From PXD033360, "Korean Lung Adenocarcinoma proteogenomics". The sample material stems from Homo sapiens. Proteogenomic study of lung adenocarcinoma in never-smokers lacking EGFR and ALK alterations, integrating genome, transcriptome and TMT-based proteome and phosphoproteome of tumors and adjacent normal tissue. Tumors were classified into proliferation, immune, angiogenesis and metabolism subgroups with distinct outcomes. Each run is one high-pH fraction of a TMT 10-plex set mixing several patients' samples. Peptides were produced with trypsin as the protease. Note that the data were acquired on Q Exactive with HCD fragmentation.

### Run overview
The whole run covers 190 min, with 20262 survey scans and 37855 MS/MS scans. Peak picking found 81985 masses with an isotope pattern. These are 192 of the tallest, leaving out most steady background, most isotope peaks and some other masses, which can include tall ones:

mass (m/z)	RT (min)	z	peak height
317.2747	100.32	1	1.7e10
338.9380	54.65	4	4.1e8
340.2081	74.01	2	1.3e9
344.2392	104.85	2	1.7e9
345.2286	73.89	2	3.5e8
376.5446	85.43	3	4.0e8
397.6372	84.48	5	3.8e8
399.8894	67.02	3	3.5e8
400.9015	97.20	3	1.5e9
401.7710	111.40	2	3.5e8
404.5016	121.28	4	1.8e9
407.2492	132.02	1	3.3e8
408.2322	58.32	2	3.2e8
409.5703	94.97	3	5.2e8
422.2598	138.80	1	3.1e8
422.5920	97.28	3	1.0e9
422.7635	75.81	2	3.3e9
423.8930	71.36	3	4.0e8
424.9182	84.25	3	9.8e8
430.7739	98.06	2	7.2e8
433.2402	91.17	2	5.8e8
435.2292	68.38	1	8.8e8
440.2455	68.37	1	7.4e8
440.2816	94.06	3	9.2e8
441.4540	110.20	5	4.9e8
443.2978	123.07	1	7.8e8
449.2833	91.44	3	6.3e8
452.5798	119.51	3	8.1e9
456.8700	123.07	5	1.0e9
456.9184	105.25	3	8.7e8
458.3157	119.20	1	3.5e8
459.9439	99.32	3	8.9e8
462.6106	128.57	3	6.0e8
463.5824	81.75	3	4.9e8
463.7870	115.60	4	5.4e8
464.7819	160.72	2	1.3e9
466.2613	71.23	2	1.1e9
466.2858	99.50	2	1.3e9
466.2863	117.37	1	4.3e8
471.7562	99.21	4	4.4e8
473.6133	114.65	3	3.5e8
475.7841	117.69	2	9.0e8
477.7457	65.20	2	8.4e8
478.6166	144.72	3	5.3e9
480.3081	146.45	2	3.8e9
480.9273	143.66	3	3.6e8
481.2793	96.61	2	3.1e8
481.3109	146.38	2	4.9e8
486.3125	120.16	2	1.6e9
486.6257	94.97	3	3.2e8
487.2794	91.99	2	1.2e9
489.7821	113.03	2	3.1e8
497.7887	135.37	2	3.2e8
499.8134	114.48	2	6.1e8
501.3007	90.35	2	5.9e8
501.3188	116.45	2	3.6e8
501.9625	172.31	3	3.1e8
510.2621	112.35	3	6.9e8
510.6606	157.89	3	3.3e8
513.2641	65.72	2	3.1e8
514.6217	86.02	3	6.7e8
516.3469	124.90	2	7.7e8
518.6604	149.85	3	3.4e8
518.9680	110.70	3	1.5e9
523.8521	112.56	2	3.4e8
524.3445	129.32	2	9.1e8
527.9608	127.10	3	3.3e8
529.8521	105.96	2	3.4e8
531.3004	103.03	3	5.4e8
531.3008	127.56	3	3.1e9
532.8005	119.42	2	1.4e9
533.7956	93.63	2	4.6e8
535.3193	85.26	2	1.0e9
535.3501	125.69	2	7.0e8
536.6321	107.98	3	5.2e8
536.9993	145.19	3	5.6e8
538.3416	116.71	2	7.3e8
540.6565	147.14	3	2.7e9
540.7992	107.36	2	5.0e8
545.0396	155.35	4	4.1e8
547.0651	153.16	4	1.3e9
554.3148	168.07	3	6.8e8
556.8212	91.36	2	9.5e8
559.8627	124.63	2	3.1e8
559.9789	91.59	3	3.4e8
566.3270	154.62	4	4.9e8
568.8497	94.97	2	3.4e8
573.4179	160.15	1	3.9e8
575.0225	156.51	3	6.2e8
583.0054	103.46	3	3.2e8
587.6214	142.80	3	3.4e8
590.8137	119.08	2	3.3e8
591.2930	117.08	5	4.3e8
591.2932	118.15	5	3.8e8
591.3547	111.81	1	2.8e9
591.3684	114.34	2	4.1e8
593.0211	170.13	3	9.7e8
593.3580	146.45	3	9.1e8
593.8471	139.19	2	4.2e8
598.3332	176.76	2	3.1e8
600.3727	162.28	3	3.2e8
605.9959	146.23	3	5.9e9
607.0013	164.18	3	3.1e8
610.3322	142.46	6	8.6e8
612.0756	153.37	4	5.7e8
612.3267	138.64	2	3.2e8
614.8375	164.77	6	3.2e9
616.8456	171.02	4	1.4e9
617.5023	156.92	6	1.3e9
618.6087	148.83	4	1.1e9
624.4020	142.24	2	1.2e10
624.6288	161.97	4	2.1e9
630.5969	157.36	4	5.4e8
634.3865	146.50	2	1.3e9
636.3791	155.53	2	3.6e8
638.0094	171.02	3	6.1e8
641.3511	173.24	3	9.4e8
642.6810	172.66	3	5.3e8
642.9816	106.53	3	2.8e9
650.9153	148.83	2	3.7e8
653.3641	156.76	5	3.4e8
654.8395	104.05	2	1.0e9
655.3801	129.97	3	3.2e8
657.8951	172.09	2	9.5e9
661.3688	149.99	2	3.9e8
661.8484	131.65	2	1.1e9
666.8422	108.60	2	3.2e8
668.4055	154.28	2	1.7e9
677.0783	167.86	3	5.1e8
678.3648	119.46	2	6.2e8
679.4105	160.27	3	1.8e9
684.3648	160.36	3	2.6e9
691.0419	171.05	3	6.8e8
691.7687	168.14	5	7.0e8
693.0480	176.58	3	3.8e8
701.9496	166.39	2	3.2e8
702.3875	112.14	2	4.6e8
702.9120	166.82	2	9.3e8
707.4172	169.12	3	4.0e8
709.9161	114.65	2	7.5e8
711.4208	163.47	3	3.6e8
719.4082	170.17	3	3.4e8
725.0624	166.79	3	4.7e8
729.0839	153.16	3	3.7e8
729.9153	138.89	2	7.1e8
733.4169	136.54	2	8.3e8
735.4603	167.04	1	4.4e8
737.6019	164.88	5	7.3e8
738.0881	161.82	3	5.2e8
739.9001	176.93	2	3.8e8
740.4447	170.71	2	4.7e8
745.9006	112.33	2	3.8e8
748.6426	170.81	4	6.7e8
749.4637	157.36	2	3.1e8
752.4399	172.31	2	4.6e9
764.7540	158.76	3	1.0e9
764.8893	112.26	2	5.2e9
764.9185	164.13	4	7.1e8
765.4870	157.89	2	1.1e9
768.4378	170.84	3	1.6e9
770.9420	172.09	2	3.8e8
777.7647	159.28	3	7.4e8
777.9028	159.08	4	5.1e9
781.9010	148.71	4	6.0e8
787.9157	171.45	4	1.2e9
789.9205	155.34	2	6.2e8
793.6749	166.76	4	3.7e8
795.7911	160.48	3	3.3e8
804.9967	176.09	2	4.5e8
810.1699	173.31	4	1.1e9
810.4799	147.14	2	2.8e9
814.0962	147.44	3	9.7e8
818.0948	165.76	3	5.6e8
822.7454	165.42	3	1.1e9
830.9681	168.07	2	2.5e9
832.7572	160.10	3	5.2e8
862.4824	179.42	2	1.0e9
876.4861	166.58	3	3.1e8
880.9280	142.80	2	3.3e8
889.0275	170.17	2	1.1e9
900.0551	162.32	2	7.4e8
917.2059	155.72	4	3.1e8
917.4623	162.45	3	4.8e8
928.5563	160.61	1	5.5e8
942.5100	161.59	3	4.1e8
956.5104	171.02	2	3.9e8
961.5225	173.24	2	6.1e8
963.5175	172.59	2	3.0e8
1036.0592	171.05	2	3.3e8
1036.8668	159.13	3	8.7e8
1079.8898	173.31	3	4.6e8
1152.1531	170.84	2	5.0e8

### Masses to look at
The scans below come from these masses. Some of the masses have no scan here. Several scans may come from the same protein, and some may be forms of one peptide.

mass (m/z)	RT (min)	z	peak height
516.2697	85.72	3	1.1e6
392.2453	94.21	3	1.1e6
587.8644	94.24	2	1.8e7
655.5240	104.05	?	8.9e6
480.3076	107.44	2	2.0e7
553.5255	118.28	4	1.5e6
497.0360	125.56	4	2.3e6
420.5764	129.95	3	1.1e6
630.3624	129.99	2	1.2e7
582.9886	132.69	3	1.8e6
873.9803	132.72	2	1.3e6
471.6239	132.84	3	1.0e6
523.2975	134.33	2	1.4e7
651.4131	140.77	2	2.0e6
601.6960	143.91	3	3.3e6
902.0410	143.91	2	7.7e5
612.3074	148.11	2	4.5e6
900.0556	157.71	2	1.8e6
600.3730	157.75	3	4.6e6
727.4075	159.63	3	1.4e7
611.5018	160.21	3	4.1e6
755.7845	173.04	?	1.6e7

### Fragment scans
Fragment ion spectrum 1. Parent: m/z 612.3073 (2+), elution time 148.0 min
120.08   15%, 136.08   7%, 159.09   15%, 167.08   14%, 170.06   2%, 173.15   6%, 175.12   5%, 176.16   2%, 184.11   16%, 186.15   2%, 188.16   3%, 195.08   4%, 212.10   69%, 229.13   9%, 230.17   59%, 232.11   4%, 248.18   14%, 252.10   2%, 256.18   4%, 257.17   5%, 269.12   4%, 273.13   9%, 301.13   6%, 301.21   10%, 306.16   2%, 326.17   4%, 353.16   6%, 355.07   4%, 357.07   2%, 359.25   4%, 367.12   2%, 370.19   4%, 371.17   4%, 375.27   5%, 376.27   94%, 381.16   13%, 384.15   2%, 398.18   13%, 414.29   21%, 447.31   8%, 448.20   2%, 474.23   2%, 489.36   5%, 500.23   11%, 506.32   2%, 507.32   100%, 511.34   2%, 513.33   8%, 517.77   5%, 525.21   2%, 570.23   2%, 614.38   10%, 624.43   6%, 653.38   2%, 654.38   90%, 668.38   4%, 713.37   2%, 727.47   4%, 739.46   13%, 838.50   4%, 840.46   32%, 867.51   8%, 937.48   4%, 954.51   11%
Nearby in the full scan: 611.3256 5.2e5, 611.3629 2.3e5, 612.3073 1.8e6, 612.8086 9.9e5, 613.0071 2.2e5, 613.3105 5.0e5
Peak labels: 120.08 is F immonium, 159.09 is W immonium, 184.11 is int(PN-CO), 212.10 is int(PN), 230.17 is whole tag, 252.10 is b3-H2O, 273.13 is int(NW-CO), 301.13 is int(NW), 359.25 is y1-NH3, 367.12 is b4-NH3, 376.27 is y1, 384.15 is b4, 398.18 is int(PNW), 448.20 is int(NWF), 507.32 is y2, 517.77 is y6-NH3^2+, 570.23 is b5, 654.38 is y3, 840.46 is y4, 937.48 is y5-NH3, 954.51 is y5
Shortlist:
* GDPNWFMK[+229.1629], probability 99%
From: Transgelin (TAGLN, Q01995)

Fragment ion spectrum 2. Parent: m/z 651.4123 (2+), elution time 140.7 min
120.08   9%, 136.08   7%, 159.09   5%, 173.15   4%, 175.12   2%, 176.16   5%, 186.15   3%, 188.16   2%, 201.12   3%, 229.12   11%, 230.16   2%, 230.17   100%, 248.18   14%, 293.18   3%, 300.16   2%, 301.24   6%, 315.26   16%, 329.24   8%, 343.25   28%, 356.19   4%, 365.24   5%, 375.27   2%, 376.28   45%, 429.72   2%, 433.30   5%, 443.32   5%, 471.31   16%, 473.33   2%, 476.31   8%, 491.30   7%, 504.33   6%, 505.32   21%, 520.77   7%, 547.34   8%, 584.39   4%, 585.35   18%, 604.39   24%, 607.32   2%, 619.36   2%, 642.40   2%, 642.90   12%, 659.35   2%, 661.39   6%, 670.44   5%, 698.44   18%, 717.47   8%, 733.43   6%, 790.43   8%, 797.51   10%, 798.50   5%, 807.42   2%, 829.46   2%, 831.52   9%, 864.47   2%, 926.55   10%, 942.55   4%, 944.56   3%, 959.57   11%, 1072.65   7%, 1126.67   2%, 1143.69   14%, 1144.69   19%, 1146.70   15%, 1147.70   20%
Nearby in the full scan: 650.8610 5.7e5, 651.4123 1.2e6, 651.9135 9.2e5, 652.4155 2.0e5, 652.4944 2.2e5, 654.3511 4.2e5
Peak labels: 201.12 is int(VE-CO), 229.12 is int(VE), 230.17 is whole tag, 315.26 is a1, 343.25 is b1, 356.19 is int(QNL), 376.28 is y1, 443.32 is a2, 471.31 is b2, 505.32 is y2, 585.35 is b3, 604.39 is y3, 642.40 is p-H2O^2+, 642.90 is p-NH3^2+, 670.44 is a4, 698.44 is b4, 717.47 is y4, 797.51 is b5, 831.52 is y5, 926.55 is b6, 942.55 is y6-NH3, 959.57 is y6
Shortlist:
* [+229.1629]-LQNLVEK[+229.1629], probability 99%
From: Transcription initiation factor TFIID subunit 4 (TAF4, O00268)
Likely also present: [+229.1629]-VFANEVNSHREQIIELDK[+229.1629]/4 at m/z 650.61, with 476.31 is b2, 491.30 is y2, 547.34 is b3, 661.39 is b4, 733.43 is y4, 790.43 is b5

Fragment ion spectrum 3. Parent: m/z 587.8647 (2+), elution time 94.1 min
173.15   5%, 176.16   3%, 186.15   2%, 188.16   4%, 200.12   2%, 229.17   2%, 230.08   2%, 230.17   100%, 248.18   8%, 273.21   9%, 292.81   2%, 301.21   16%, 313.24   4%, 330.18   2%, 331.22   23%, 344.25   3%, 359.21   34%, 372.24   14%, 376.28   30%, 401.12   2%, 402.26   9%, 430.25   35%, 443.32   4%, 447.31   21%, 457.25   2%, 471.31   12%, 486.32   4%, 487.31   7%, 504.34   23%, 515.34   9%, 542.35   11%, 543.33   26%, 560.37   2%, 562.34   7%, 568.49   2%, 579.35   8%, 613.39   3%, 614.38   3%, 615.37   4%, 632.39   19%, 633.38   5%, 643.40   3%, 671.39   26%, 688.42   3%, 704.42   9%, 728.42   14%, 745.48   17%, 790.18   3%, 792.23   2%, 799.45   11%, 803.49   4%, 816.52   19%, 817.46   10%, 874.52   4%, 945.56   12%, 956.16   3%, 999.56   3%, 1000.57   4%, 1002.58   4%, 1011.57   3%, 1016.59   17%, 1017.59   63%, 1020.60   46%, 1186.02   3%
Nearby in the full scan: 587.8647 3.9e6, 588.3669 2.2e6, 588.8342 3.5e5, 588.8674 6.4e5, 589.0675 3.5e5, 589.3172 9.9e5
Peak labels: 230.17 is whole tag, 273.21 is a1, 301.21 is b1, 344.25 is a2, 372.24 is b2, 376.28 is y1, 443.32 is a3, 447.31 is y2, 471.31 is b3, 542.35 is b4, 562.34 is y3, 579.35 is p-NH3^2+, 613.39 is b5, 615.37 is y4-H2O, 633.38 is y4, 704.42 is y5, 728.42 is b6, 799.45 is b7, 803.49 is y6, 874.52 is y7
Shortlist:
* [+229.1629]-AAVAADAK[+229.1629], probability 99%
From: Glutathione hydrolase 1 proenzyme (GGT1, P19440) (or a close relative)

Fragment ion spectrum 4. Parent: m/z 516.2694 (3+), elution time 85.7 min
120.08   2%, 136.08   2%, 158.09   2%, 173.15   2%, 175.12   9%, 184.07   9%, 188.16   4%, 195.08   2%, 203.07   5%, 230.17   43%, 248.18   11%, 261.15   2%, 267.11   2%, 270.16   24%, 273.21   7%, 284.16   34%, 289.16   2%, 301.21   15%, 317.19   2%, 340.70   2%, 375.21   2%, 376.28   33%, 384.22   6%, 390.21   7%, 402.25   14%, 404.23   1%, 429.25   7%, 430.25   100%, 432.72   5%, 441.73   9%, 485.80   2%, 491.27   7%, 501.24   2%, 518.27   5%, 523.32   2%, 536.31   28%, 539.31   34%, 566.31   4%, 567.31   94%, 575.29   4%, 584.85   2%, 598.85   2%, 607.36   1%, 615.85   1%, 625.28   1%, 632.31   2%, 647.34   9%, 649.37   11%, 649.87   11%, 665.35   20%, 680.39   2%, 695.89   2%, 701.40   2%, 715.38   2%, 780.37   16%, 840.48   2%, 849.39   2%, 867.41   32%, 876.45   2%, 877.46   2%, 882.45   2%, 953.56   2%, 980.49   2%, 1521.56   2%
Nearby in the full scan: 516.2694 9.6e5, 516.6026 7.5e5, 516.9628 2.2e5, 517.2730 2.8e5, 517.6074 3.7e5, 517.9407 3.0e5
Peak labels: 203.07 is int(SD), 230.17 is whole tag, 267.11 is int(EH), 273.21 is a1, 284.16 is b3^2+, 301.21 is b1, 340.70 is b4^2+, 375.21 is b5-H2O^2+, 376.28 is y1, 384.22 is b5^2+, 402.25 is a2, 430.25 is b2, 432.72 is b6-H2O^2+, 441.73 is b6^2+, 536.31 is y2, 539.31 is a3, 567.31 is b3, 647.34 is y3-H2O, 665.35 is y3, 680.39 is b4, 780.37 is y4, 849.39 is y5-H2O, 867.41 is y5, 882.45 is b6, 980.49 is y6
Shortlist:
* [+229.1629]-AEHISDEC[+57.0215]K[+229.1629], probability 99%
From: Large ribosomal subunit protein uL3 (RPL3, P39023)

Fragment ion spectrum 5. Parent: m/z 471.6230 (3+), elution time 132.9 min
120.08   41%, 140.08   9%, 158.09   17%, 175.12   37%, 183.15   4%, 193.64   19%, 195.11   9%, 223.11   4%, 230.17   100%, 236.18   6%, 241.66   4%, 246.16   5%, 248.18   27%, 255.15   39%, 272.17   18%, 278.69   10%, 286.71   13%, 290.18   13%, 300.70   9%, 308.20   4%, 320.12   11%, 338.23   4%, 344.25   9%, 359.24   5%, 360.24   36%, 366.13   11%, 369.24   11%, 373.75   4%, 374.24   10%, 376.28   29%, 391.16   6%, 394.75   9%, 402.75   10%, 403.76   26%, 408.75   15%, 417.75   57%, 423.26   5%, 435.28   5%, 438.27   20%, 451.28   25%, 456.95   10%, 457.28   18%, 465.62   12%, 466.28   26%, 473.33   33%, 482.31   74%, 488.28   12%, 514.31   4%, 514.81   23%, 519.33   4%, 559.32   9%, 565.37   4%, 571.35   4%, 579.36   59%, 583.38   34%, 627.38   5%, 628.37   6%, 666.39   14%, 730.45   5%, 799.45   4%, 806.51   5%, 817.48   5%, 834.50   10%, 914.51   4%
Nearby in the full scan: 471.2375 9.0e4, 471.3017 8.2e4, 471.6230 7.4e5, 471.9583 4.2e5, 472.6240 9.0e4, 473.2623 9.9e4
Peak labels: 120.08 is F immonium, 158.09 is y1-NH3, 175.12 is y1, 193.64 is b1^2+, 195.11 is int(PP), 230.17 is whole tag, 241.66 is y4^2+, 255.15 is y2-NH3, 272.17 is y2, 290.18 is y5^2+, 300.70 is b3^2+, 308.20 is int(PPL), 374.24 is b4^2+, 408.75 is b5-H2O^2+, 417.75 is b5^2+, 457.28 is b6-H2O^2+, 465.62 is p-H2O^3+, 466.28 is b6^2+, 482.31 is y4, 514.81 is b7^2+, 571.35 is b8^2+, 579.36 is y5, 583.38 is b3-NH3, 666.39 is y6, 730.45 is b4-NH3, 806.51 is a5, 817.48 is b5-NH3, 834.50 is b5, 914.51 is y8
Shortlist:
* [+229.1629]-RITFSPPLPR, probability 99%
From: L-amino-acid oxidase (IL4I1, Q96RQ9)

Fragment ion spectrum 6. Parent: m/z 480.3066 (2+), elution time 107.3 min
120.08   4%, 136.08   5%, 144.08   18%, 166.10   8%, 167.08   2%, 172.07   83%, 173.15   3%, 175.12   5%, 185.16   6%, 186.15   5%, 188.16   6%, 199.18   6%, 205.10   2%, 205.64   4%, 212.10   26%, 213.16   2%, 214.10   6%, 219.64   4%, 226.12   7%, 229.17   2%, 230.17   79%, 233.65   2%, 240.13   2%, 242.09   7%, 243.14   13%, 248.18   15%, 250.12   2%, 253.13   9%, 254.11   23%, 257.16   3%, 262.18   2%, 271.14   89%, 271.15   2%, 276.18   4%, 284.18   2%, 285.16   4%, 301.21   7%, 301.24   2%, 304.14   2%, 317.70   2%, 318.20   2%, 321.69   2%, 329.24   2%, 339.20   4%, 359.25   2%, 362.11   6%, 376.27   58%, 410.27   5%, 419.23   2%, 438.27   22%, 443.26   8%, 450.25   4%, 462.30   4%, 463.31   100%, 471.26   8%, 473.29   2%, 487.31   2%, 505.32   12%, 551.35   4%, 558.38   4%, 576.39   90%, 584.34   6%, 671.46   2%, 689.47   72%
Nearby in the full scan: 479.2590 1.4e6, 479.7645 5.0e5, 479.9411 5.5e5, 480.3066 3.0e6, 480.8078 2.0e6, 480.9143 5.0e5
Peak labels: 144.08 is a2, 172.07 is b2, 185.16 is int(VI-CO), 213.16 is int(VI), 230.17 is whole tag, 243.14 is a3, 253.13 is b3-H2O, 254.11 is b3-NH3, 271.14 is b3, 359.25 is y1-NH3, 376.27 is y1, 463.31 is y2, 558.38 is y3-H2O, 576.39 is y3, 584.34 is b6, 671.46 is y4-H2O, 689.47 is y4
Shortlist:
* NGVILSK[+229.1629], probability 98%
From: Transgelin (TAGLN, Q01995)

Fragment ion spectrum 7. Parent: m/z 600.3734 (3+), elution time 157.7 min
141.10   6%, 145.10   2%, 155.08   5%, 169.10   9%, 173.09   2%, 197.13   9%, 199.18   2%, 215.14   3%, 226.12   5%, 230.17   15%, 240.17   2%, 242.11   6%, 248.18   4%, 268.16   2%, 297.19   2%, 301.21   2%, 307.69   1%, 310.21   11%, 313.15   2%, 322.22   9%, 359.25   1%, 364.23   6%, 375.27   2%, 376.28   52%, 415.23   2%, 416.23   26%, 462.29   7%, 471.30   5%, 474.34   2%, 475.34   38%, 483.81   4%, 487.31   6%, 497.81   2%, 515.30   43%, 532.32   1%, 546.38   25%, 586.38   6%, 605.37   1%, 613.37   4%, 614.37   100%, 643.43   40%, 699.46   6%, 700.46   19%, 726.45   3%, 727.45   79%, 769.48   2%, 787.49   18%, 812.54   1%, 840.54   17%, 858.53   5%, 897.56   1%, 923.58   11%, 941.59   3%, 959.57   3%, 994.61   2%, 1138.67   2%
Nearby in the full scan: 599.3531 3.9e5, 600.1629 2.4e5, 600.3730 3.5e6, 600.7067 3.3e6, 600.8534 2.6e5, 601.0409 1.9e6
Peak labels: 141.10 is int(PA-CO), 145.10 is int(TA-CO), 155.08 is int(GP), 169.10 is int(PA), 173.09 is int(TA), 197.13 is int(LT-H2O), 215.14 is int(LT), 226.12 is int(GPA), 230.17 is whole tag, 242.11 is int(SGP), 268.16 is int(PAV), 301.21 is b1, 313.15 is int(ASGP), 322.22 is y4^2+, 359.25 is y1-NH3, 376.28 is y1, 416.23 is b2, 475.34 is y2, 487.31 is a3, 515.30 is b3, 546.38 is y3, 586.38 is a4, 614.37 is b4, 643.43 is y4, 699.46 is a5, 700.46 is y5, 727.45 is b5, 769.48 is y6-H2O, 787.49 is y6, 812.54 is a6, 840.54 is b6, 858.53 is y7, 923.58 is b7-H2O, 941.59 is b7, 959.57 is y8, 994.61 is b8-H2O, 1138.67 is b10-H2O
Shortlist:
* [+229.1629]-ADVVLLTASGPAVK[+229.1629], probability 99%
From: L-amino-acid oxidase (IL4I1, Q96RQ9)

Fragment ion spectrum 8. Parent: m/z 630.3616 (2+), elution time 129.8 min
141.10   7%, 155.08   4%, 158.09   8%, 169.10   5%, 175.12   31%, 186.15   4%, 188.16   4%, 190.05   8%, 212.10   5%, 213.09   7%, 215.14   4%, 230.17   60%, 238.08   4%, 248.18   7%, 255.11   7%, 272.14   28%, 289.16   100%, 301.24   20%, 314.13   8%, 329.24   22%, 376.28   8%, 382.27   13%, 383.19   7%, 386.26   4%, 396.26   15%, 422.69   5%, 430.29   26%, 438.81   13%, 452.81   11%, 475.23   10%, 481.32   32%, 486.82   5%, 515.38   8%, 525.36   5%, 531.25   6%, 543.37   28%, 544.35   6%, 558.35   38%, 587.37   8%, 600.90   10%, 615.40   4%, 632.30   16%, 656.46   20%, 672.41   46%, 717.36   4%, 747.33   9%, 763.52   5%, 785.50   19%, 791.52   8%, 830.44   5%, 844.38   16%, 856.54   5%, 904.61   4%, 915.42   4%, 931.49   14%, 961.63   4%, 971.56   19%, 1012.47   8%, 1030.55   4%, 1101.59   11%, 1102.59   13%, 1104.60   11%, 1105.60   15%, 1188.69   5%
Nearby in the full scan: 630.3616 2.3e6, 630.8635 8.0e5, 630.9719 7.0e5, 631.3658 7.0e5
Peak labels: 158.09 is y1-NH3, 175.12 is y1, 215.14 is int(TI), 230.17 is whole tag, 272.14 is y2-NH3, 289.16 is y2, 301.24 is a1, 329.24 is b1, 430.29 is b2, 475.23 is y4, 515.38 is a3, 525.36 is b3-H2O, 543.37 is b3, 656.46 is b4, 717.36 is y6, 785.50 is b5, 830.44 is y7, 856.54 is b6, 931.49 is y8, 971.56 is b7
Shortlist:
* [+229.1629]-VTILEADNR, probability 99%
From: L-amino-acid oxidase (IL4I1, Q96RQ9)

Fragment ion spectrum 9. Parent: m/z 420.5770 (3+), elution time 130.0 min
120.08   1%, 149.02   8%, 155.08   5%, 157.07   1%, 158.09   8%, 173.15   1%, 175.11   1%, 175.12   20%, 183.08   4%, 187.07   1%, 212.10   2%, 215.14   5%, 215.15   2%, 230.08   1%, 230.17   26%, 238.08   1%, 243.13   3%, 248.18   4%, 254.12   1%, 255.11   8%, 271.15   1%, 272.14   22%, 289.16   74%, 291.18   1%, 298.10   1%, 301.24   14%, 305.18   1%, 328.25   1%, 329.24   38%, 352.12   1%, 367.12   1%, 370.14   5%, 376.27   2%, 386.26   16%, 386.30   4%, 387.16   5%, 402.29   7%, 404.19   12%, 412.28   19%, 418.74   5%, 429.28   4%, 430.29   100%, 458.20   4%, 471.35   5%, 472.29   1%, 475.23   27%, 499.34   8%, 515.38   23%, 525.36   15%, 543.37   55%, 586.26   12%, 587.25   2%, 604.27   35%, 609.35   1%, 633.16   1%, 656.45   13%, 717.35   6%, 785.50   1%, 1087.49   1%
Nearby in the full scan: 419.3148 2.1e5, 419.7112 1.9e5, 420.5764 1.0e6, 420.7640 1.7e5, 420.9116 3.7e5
Same neutral mass as scan 8, in a different charge state and at about the same time. Recurring here: that scan's b2, b3, b4, b5, y1, y2, y4 and y6.
Peak labels: 158.09 is y1-NH3, 175.12 is y1, 187.07 is int(AD), 215.14 is int(TI), 230.08 is int(DN), 230.17 is whole tag, 243.13 is int(LE), 271.15 is y2-H2O, 272.14 is y2-NH3, 289.16 is y2, 301.24 is a1, 329.24 is b1, 387.16 is y3-NH3, 402.29 is a2, 404.19 is y3, 412.28 is b2-H2O, 430.29 is b2, 458.20 is y4-NH3, 475.23 is y4, 515.38 is a3, 525.36 is b3-H2O, 543.37 is b3, 586.26 is y5-H2O, 587.25 is y5-NH3, 604.27 is y5, 656.45 is b4, 717.35 is y6, 785.50 is b5
Shortlist:
* [+229.1629]-VTILEADNR, probability 99%
From: L-amino-acid oxidase (IL4I1, Q96RQ9)

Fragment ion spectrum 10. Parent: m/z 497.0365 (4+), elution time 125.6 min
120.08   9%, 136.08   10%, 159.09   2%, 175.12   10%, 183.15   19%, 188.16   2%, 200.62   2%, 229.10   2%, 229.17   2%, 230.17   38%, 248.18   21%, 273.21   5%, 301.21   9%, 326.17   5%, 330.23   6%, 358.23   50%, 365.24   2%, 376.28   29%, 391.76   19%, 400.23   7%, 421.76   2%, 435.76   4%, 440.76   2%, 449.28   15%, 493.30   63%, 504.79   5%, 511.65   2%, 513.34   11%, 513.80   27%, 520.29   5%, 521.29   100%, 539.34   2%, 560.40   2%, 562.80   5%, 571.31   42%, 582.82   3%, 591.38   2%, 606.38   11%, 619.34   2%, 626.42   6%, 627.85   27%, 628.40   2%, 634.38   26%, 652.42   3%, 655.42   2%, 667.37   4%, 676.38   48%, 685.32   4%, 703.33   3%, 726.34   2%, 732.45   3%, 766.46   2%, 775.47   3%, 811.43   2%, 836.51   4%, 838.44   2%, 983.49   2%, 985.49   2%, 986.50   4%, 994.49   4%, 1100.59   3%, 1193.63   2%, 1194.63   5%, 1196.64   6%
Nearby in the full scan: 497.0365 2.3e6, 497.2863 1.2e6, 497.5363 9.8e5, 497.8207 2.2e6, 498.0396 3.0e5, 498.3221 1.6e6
Peak labels: 136.08 is Y immonium, 230.17 is whole tag, 273.21 is a1, 301.21 is b1, 326.17 is int(PID), 330.23 is a2, 358.23 is b2, 376.28 is y1, 391.76 is y4^2+, 440.76 is y5-NH3^2+, 449.28 is y5^2+, 493.30 is a3, 504.79 is y6-H2O^2+, 513.34 is y2, 513.80 is y6^2+, 521.29 is b3, 562.80 is y7-NH3^2+, 571.31 is y7^2+, 606.38 is a4, 619.34 is y8-NH3^2+, 626.42 is y3, 627.85 is y8^2+, 634.38 is b4, 667.37 is y9-H2O^2+, 676.38 is y9^2+, 726.34 is int(PIDEDR)
Shortlist:
* [+229.1629]-AGYIPIDEDRLHK[+229.1629], probability 99%
From: Beta-sarcoglycan (SGCB, Q16585)

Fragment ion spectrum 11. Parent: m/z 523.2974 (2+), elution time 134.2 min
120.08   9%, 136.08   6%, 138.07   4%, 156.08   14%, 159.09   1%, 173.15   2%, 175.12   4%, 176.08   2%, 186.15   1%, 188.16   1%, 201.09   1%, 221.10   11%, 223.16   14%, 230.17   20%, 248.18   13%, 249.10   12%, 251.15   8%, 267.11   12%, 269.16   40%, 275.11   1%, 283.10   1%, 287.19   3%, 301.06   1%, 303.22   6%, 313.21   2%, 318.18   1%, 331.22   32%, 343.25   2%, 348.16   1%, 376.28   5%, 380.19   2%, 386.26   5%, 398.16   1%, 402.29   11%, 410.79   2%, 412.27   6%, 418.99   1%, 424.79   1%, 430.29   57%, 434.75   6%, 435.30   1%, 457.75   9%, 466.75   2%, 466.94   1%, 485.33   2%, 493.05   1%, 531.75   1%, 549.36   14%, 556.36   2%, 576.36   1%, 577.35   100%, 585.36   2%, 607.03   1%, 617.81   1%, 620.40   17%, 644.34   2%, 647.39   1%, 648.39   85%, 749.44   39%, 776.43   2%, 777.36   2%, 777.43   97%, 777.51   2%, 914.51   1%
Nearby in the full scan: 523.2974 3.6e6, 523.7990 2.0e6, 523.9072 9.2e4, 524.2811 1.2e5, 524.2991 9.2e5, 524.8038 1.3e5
Peak labels: 120.08 is F immonium, 201.09 is int(AE), 230.17 is whole tag, 249.10 is int(EH-H2O), 251.15 is y2-H2O, 267.11 is int(EH), 269.16 is y2, 303.22 is a1, 318.18 is int(VFA), 331.22 is b1, 348.16 is int(FAE), 380.19 is y3-H2O, 402.29 is a2, 412.27 is b2-H2O, 430.29 is b2, 457.75 is b6^2+, 549.36 is a3, 577.35 is b3, 620.40 is a4, 648.39 is b4, 749.44 is a5, 777.43 is b5
Shortlist:
* [+229.1629]-TVFAEHI, probability 98%
From: Large ribosomal subunit protein uL3 (RPL3, P39023)

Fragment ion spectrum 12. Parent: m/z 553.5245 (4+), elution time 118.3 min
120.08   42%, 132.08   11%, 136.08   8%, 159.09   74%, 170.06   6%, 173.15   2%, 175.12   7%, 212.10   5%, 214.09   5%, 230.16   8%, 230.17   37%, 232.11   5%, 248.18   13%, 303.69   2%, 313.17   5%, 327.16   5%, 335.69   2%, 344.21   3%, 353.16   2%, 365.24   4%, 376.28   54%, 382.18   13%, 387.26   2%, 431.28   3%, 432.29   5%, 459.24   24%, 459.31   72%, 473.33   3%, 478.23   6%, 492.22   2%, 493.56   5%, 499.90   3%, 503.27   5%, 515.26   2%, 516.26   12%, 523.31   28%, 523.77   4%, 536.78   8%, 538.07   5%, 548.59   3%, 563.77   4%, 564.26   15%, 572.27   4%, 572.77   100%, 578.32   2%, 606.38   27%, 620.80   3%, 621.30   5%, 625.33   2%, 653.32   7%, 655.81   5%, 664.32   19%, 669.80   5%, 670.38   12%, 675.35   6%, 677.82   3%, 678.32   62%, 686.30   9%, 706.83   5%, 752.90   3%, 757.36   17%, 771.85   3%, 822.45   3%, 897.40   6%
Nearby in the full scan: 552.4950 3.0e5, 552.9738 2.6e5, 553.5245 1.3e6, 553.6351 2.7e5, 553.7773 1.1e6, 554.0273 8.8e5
Peak labels: 120.08 is F immonium, 136.08 is Y immonium, 159.09 is W immonium, 212.10 is int(PN), 230.17 is whole tag, 303.69 is y3-CH4SO^2+, 327.16 is b4^2+, 335.69 is y3^2+, 344.21 is b1, 376.28 is y1, 382.18 is b8^3+, 459.24 is b2, 459.31 is y2-CH4SO, 478.23 is b6-NH3^2+, 492.22 is int(YRGD), 515.26 is b7^2+, 516.26 is b3, 523.31 is y2, 563.77 is b8-H2O^2+, 564.26 is b8-NH3^2+, 572.77 is b8^2+, 606.38 is y3-CH4SO, 621.30 is b9^2+, 625.33 is a4, 653.32 is b4, 669.80 is b10-NH3^2+, 670.38 is y3, 678.32 is b10^2+
Shortlist:
* [+229.1629]-NDGHYRGDPNWFM[+15.9949]K[+229.1629], probability 99%
From: Transgelin (TAGLN, Q01995)

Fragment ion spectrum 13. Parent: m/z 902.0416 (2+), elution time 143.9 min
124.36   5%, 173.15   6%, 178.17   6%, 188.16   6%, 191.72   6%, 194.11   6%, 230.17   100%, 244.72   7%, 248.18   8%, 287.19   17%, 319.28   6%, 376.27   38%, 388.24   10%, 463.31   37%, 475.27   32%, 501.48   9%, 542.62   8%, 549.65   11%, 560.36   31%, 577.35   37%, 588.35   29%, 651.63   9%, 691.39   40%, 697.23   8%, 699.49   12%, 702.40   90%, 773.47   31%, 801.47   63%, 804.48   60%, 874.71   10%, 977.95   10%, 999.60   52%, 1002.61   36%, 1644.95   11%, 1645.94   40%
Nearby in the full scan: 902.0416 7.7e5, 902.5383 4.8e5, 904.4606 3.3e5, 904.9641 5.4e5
Peak labels: 230.17 is whole tag, 287.19 is b1, 376.27 is y1, 388.24 is b2, 463.31 is y2, 475.27 is b3, 560.36 is a4, 577.35 is y3, 588.35 is b4, 691.39 is y4, 702.40 is b5, 773.47 is a6, 801.47 is b6, 804.48 is y5, 999.60 is b8, 1002.61 is y7
Shortlist:
* [+229.1629]-GTSLNVVVLNNSK[+229.1629], probability 99%
From: Fucose-1-phosphate guanylyltransferase (FPGT, O14772)

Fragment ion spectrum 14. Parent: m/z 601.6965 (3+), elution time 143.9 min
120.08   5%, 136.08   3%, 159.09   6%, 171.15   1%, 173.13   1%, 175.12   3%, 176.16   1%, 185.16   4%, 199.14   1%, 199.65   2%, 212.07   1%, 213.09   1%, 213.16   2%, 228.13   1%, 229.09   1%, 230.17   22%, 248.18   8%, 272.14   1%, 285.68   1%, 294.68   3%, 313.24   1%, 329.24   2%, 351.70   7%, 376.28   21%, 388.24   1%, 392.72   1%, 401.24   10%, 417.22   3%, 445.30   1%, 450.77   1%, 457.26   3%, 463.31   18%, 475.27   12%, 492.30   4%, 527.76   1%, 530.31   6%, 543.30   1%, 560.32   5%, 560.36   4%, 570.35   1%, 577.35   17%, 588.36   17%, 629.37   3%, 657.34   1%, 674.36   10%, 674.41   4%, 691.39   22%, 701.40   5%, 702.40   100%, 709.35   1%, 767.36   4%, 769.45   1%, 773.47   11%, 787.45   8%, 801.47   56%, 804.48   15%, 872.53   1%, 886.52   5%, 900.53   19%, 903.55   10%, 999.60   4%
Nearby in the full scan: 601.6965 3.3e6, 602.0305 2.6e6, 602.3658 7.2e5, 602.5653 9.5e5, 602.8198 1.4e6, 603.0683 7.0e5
The same neutral mass as scan 13, in a different charge state and at about the same time. Shared peaks include scan 13's b5, b6, b8, y1, y2, y3, y4 and y5.
Peak labels: 171.15 is int(VV-CO), 185.16 is int(VL-CO), 199.14 is int(VV), 213.16 is int(VL), 228.13 is int(LN), 229.09 is int(NN), 230.17 is whole tag, 376.28 is y1, 388.24 is b2, 445.30 is y2-H2O, 457.26 is b3-H2O, 463.31 is y2, 475.27 is b3, 560.32 is y3-NH3, 560.36 is a4, 570.35 is b4-H2O, 577.35 is y3, 588.36 is b4, 691.39 is y4, 702.40 is b5, 773.47 is a6, 787.45 is y5-NH3, 801.47 is b6, 804.48 is y5, 872.53 is a7, 886.52 is y6-NH3, 900.53 is b7, 903.55 is y6, 999.60 is b8
Shortlist:
* [+229.1629]-GTSLNVVVLNNSK[+229.1629], probability 99%
From: Fucose-1-phosphate guanylyltransferase (FPGT, O14772)

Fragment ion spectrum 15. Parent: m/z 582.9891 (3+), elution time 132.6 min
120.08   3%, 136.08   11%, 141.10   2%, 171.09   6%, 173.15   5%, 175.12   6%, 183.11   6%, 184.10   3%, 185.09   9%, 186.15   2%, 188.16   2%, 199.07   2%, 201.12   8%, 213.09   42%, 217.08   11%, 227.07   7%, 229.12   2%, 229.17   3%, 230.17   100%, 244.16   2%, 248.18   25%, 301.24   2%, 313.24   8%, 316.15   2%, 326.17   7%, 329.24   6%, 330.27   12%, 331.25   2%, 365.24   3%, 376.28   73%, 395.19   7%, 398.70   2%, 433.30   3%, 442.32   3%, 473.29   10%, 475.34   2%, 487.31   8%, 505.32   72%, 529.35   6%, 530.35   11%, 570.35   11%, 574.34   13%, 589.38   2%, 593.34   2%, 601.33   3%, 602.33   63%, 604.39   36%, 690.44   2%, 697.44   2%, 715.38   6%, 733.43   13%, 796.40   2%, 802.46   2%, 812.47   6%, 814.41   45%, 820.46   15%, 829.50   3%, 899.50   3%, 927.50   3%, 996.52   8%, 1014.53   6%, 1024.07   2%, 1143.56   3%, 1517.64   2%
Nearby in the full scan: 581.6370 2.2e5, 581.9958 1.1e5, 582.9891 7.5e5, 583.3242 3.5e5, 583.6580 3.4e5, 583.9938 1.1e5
Peak labels: 183.11 is int(LS-H2O), 185.09 is int(PD-CO), 201.12 is int(LS), 213.09 is int(PD), 217.08 is a2, 227.07 is b2-H2O, 229.12 is int(DL), 230.17 is whole tag, 244.16 is y2-H2O^2+, 316.15 is int(DLS), 326.17 is int(PDL), 376.28 is y1, 398.70 is b5-H2O^2+, 473.29 is int(DK[+229.1629]), 487.31 is y2-H2O, 505.32 is y2, 570.35 is int(DK[+229.1629]P), 574.34 is a3, 602.33 is b3, 604.39 is y3, 733.43 is y4, 796.40 is b5-H2O, 802.46 is y5-H2O, 814.41 is b5, 820.46 is y5, 899.50 is a6, 927.50 is b6, 996.52 is b7-H2O, 1014.53 is b7
Shortlist:
* [+42.0106]-SDK[+229.1629]PDLSEVEK[+229.1629], probability 99%
From: Thymosin beta-15A (TMSB15A, P0CG34)

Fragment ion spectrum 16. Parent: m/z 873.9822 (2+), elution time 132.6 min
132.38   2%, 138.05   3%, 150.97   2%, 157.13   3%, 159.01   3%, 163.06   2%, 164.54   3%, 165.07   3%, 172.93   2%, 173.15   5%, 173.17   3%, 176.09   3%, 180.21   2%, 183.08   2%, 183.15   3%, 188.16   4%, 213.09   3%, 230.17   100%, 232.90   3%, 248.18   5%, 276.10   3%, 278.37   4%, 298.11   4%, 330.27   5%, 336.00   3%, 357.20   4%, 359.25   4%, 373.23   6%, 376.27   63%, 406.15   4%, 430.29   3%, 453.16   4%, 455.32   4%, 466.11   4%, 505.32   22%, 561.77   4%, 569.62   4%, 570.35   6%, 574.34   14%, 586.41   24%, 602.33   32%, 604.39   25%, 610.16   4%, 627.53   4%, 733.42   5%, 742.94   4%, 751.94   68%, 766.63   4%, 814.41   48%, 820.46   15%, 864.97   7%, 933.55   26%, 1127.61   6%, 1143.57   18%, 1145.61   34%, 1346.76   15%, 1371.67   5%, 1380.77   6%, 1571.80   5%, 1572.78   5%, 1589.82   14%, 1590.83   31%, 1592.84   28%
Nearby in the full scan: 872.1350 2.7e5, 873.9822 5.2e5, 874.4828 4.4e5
The same neutral mass as scan 15, in a different charge state and at about the same time. Recurring here: that scan's b3, b5, y1, y2, y3, y4 and y5.
Peak labels: 213.09 is int(PD), 230.17 is whole tag, 359.25 is y1-NH3, 376.27 is y1, 455.32 is int(K[+229.1629]P), 505.32 is y2, 570.35 is int(DK[+229.1629]P), 574.34 is a3, 602.33 is b3, 604.39 is y3, 733.42 is y4, 742.94 is y9-H2O^2+, 751.94 is y9^2+, 814.41 is b5, 820.46 is y5, 864.97 is p-H2O^2+, 933.55 is y6, 1127.61 is y8-H2O, 1143.57 is b8, 1145.61 is y8, 1371.67 is b10
Shortlist:
* [+42.0106]-SDK[+229.1629]PDLSEVEK[+229.1629], probability 99%
From: Thymosin beta-15A (TMSB15A, P0CG34)

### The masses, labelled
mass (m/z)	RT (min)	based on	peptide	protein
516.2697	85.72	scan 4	[+229.1629]-AEHISDEC[+57.0215]K[+229.1629]	RPL3
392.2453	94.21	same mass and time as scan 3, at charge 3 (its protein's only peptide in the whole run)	[+229.1629]-AAVAADAK[+229.1629]	GGT1 (or a close relative) (rests on one peptide)
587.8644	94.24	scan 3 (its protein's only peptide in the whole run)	[+229.1629]-AAVAADAK[+229.1629]	GGT1 (or a close relative) (rests on one peptide)
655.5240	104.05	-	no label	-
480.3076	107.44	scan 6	NGVILSK[+229.1629]	TAGLN
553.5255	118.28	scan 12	[+229.1629]-NDGHYRGDPNWFM[+15.9949]K[+229.1629]	TAGLN
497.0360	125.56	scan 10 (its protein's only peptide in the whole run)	[+229.1629]-AGYIPIDEDRLHK[+229.1629]	SGCB (rests on one peptide)
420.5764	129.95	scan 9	[+229.1629]-VTILEADNR	IL4I1
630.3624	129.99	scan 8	[+229.1629]-VTILEADNR	IL4I1
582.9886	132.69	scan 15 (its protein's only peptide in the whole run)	[+42.0106]-SDK[+229.1629]PDLSEVEK[+229.1629]	TMSB15A (rests on one peptide)
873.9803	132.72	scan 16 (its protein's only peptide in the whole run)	[+42.0106]-SDK[+229.1629]PDLSEVEK[+229.1629]	TMSB15A (rests on one peptide)
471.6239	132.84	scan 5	[+229.1629]-RITFSPPLPR	IL4I1
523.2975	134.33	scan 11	[+229.1629]-TVFAEHI	RPL3
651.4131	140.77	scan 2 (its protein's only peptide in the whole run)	[+229.1629]-LQNLVEK[+229.1629]	TAF4 (rests on one peptide)
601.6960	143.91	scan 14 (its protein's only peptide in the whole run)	[+229.1629]-GTSLNVVVLNNSK[+229.1629]	FPGT (rests on one peptide)
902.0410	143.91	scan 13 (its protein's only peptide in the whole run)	[+229.1629]-GTSLNVVVLNNSK[+229.1629]	FPGT (rests on one peptide)
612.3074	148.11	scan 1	GDPNWFMK[+229.1629]	TAGLN
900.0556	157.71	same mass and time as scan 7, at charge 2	[+229.1629]-ADVVLLTASGPAVK[+229.1629]	IL4I1
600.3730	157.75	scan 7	[+229.1629]-ADVVLLTASGPAVK[+229.1629]	IL4I1
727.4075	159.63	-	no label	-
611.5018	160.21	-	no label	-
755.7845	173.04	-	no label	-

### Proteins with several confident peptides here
- Scans 1, 6 and 12: 3 peptides of Transgelin (TAGLN, Q01995). These scans cover residues 58-64 and 141-154 of its 201 residues.
- Scans 4 and 11: 2 peptides of Large ribosomal subunit protein uL3 (RPL3, P39023). These scans cover residues 104-115 of its 403 residues.
- Scans 5, 7, 8 and 9: 3 peptides of L-amino-acid oxidase (IL4I1, Q96RQ9). These scans cover residues 85-93 and 315-338 of its 567 residues.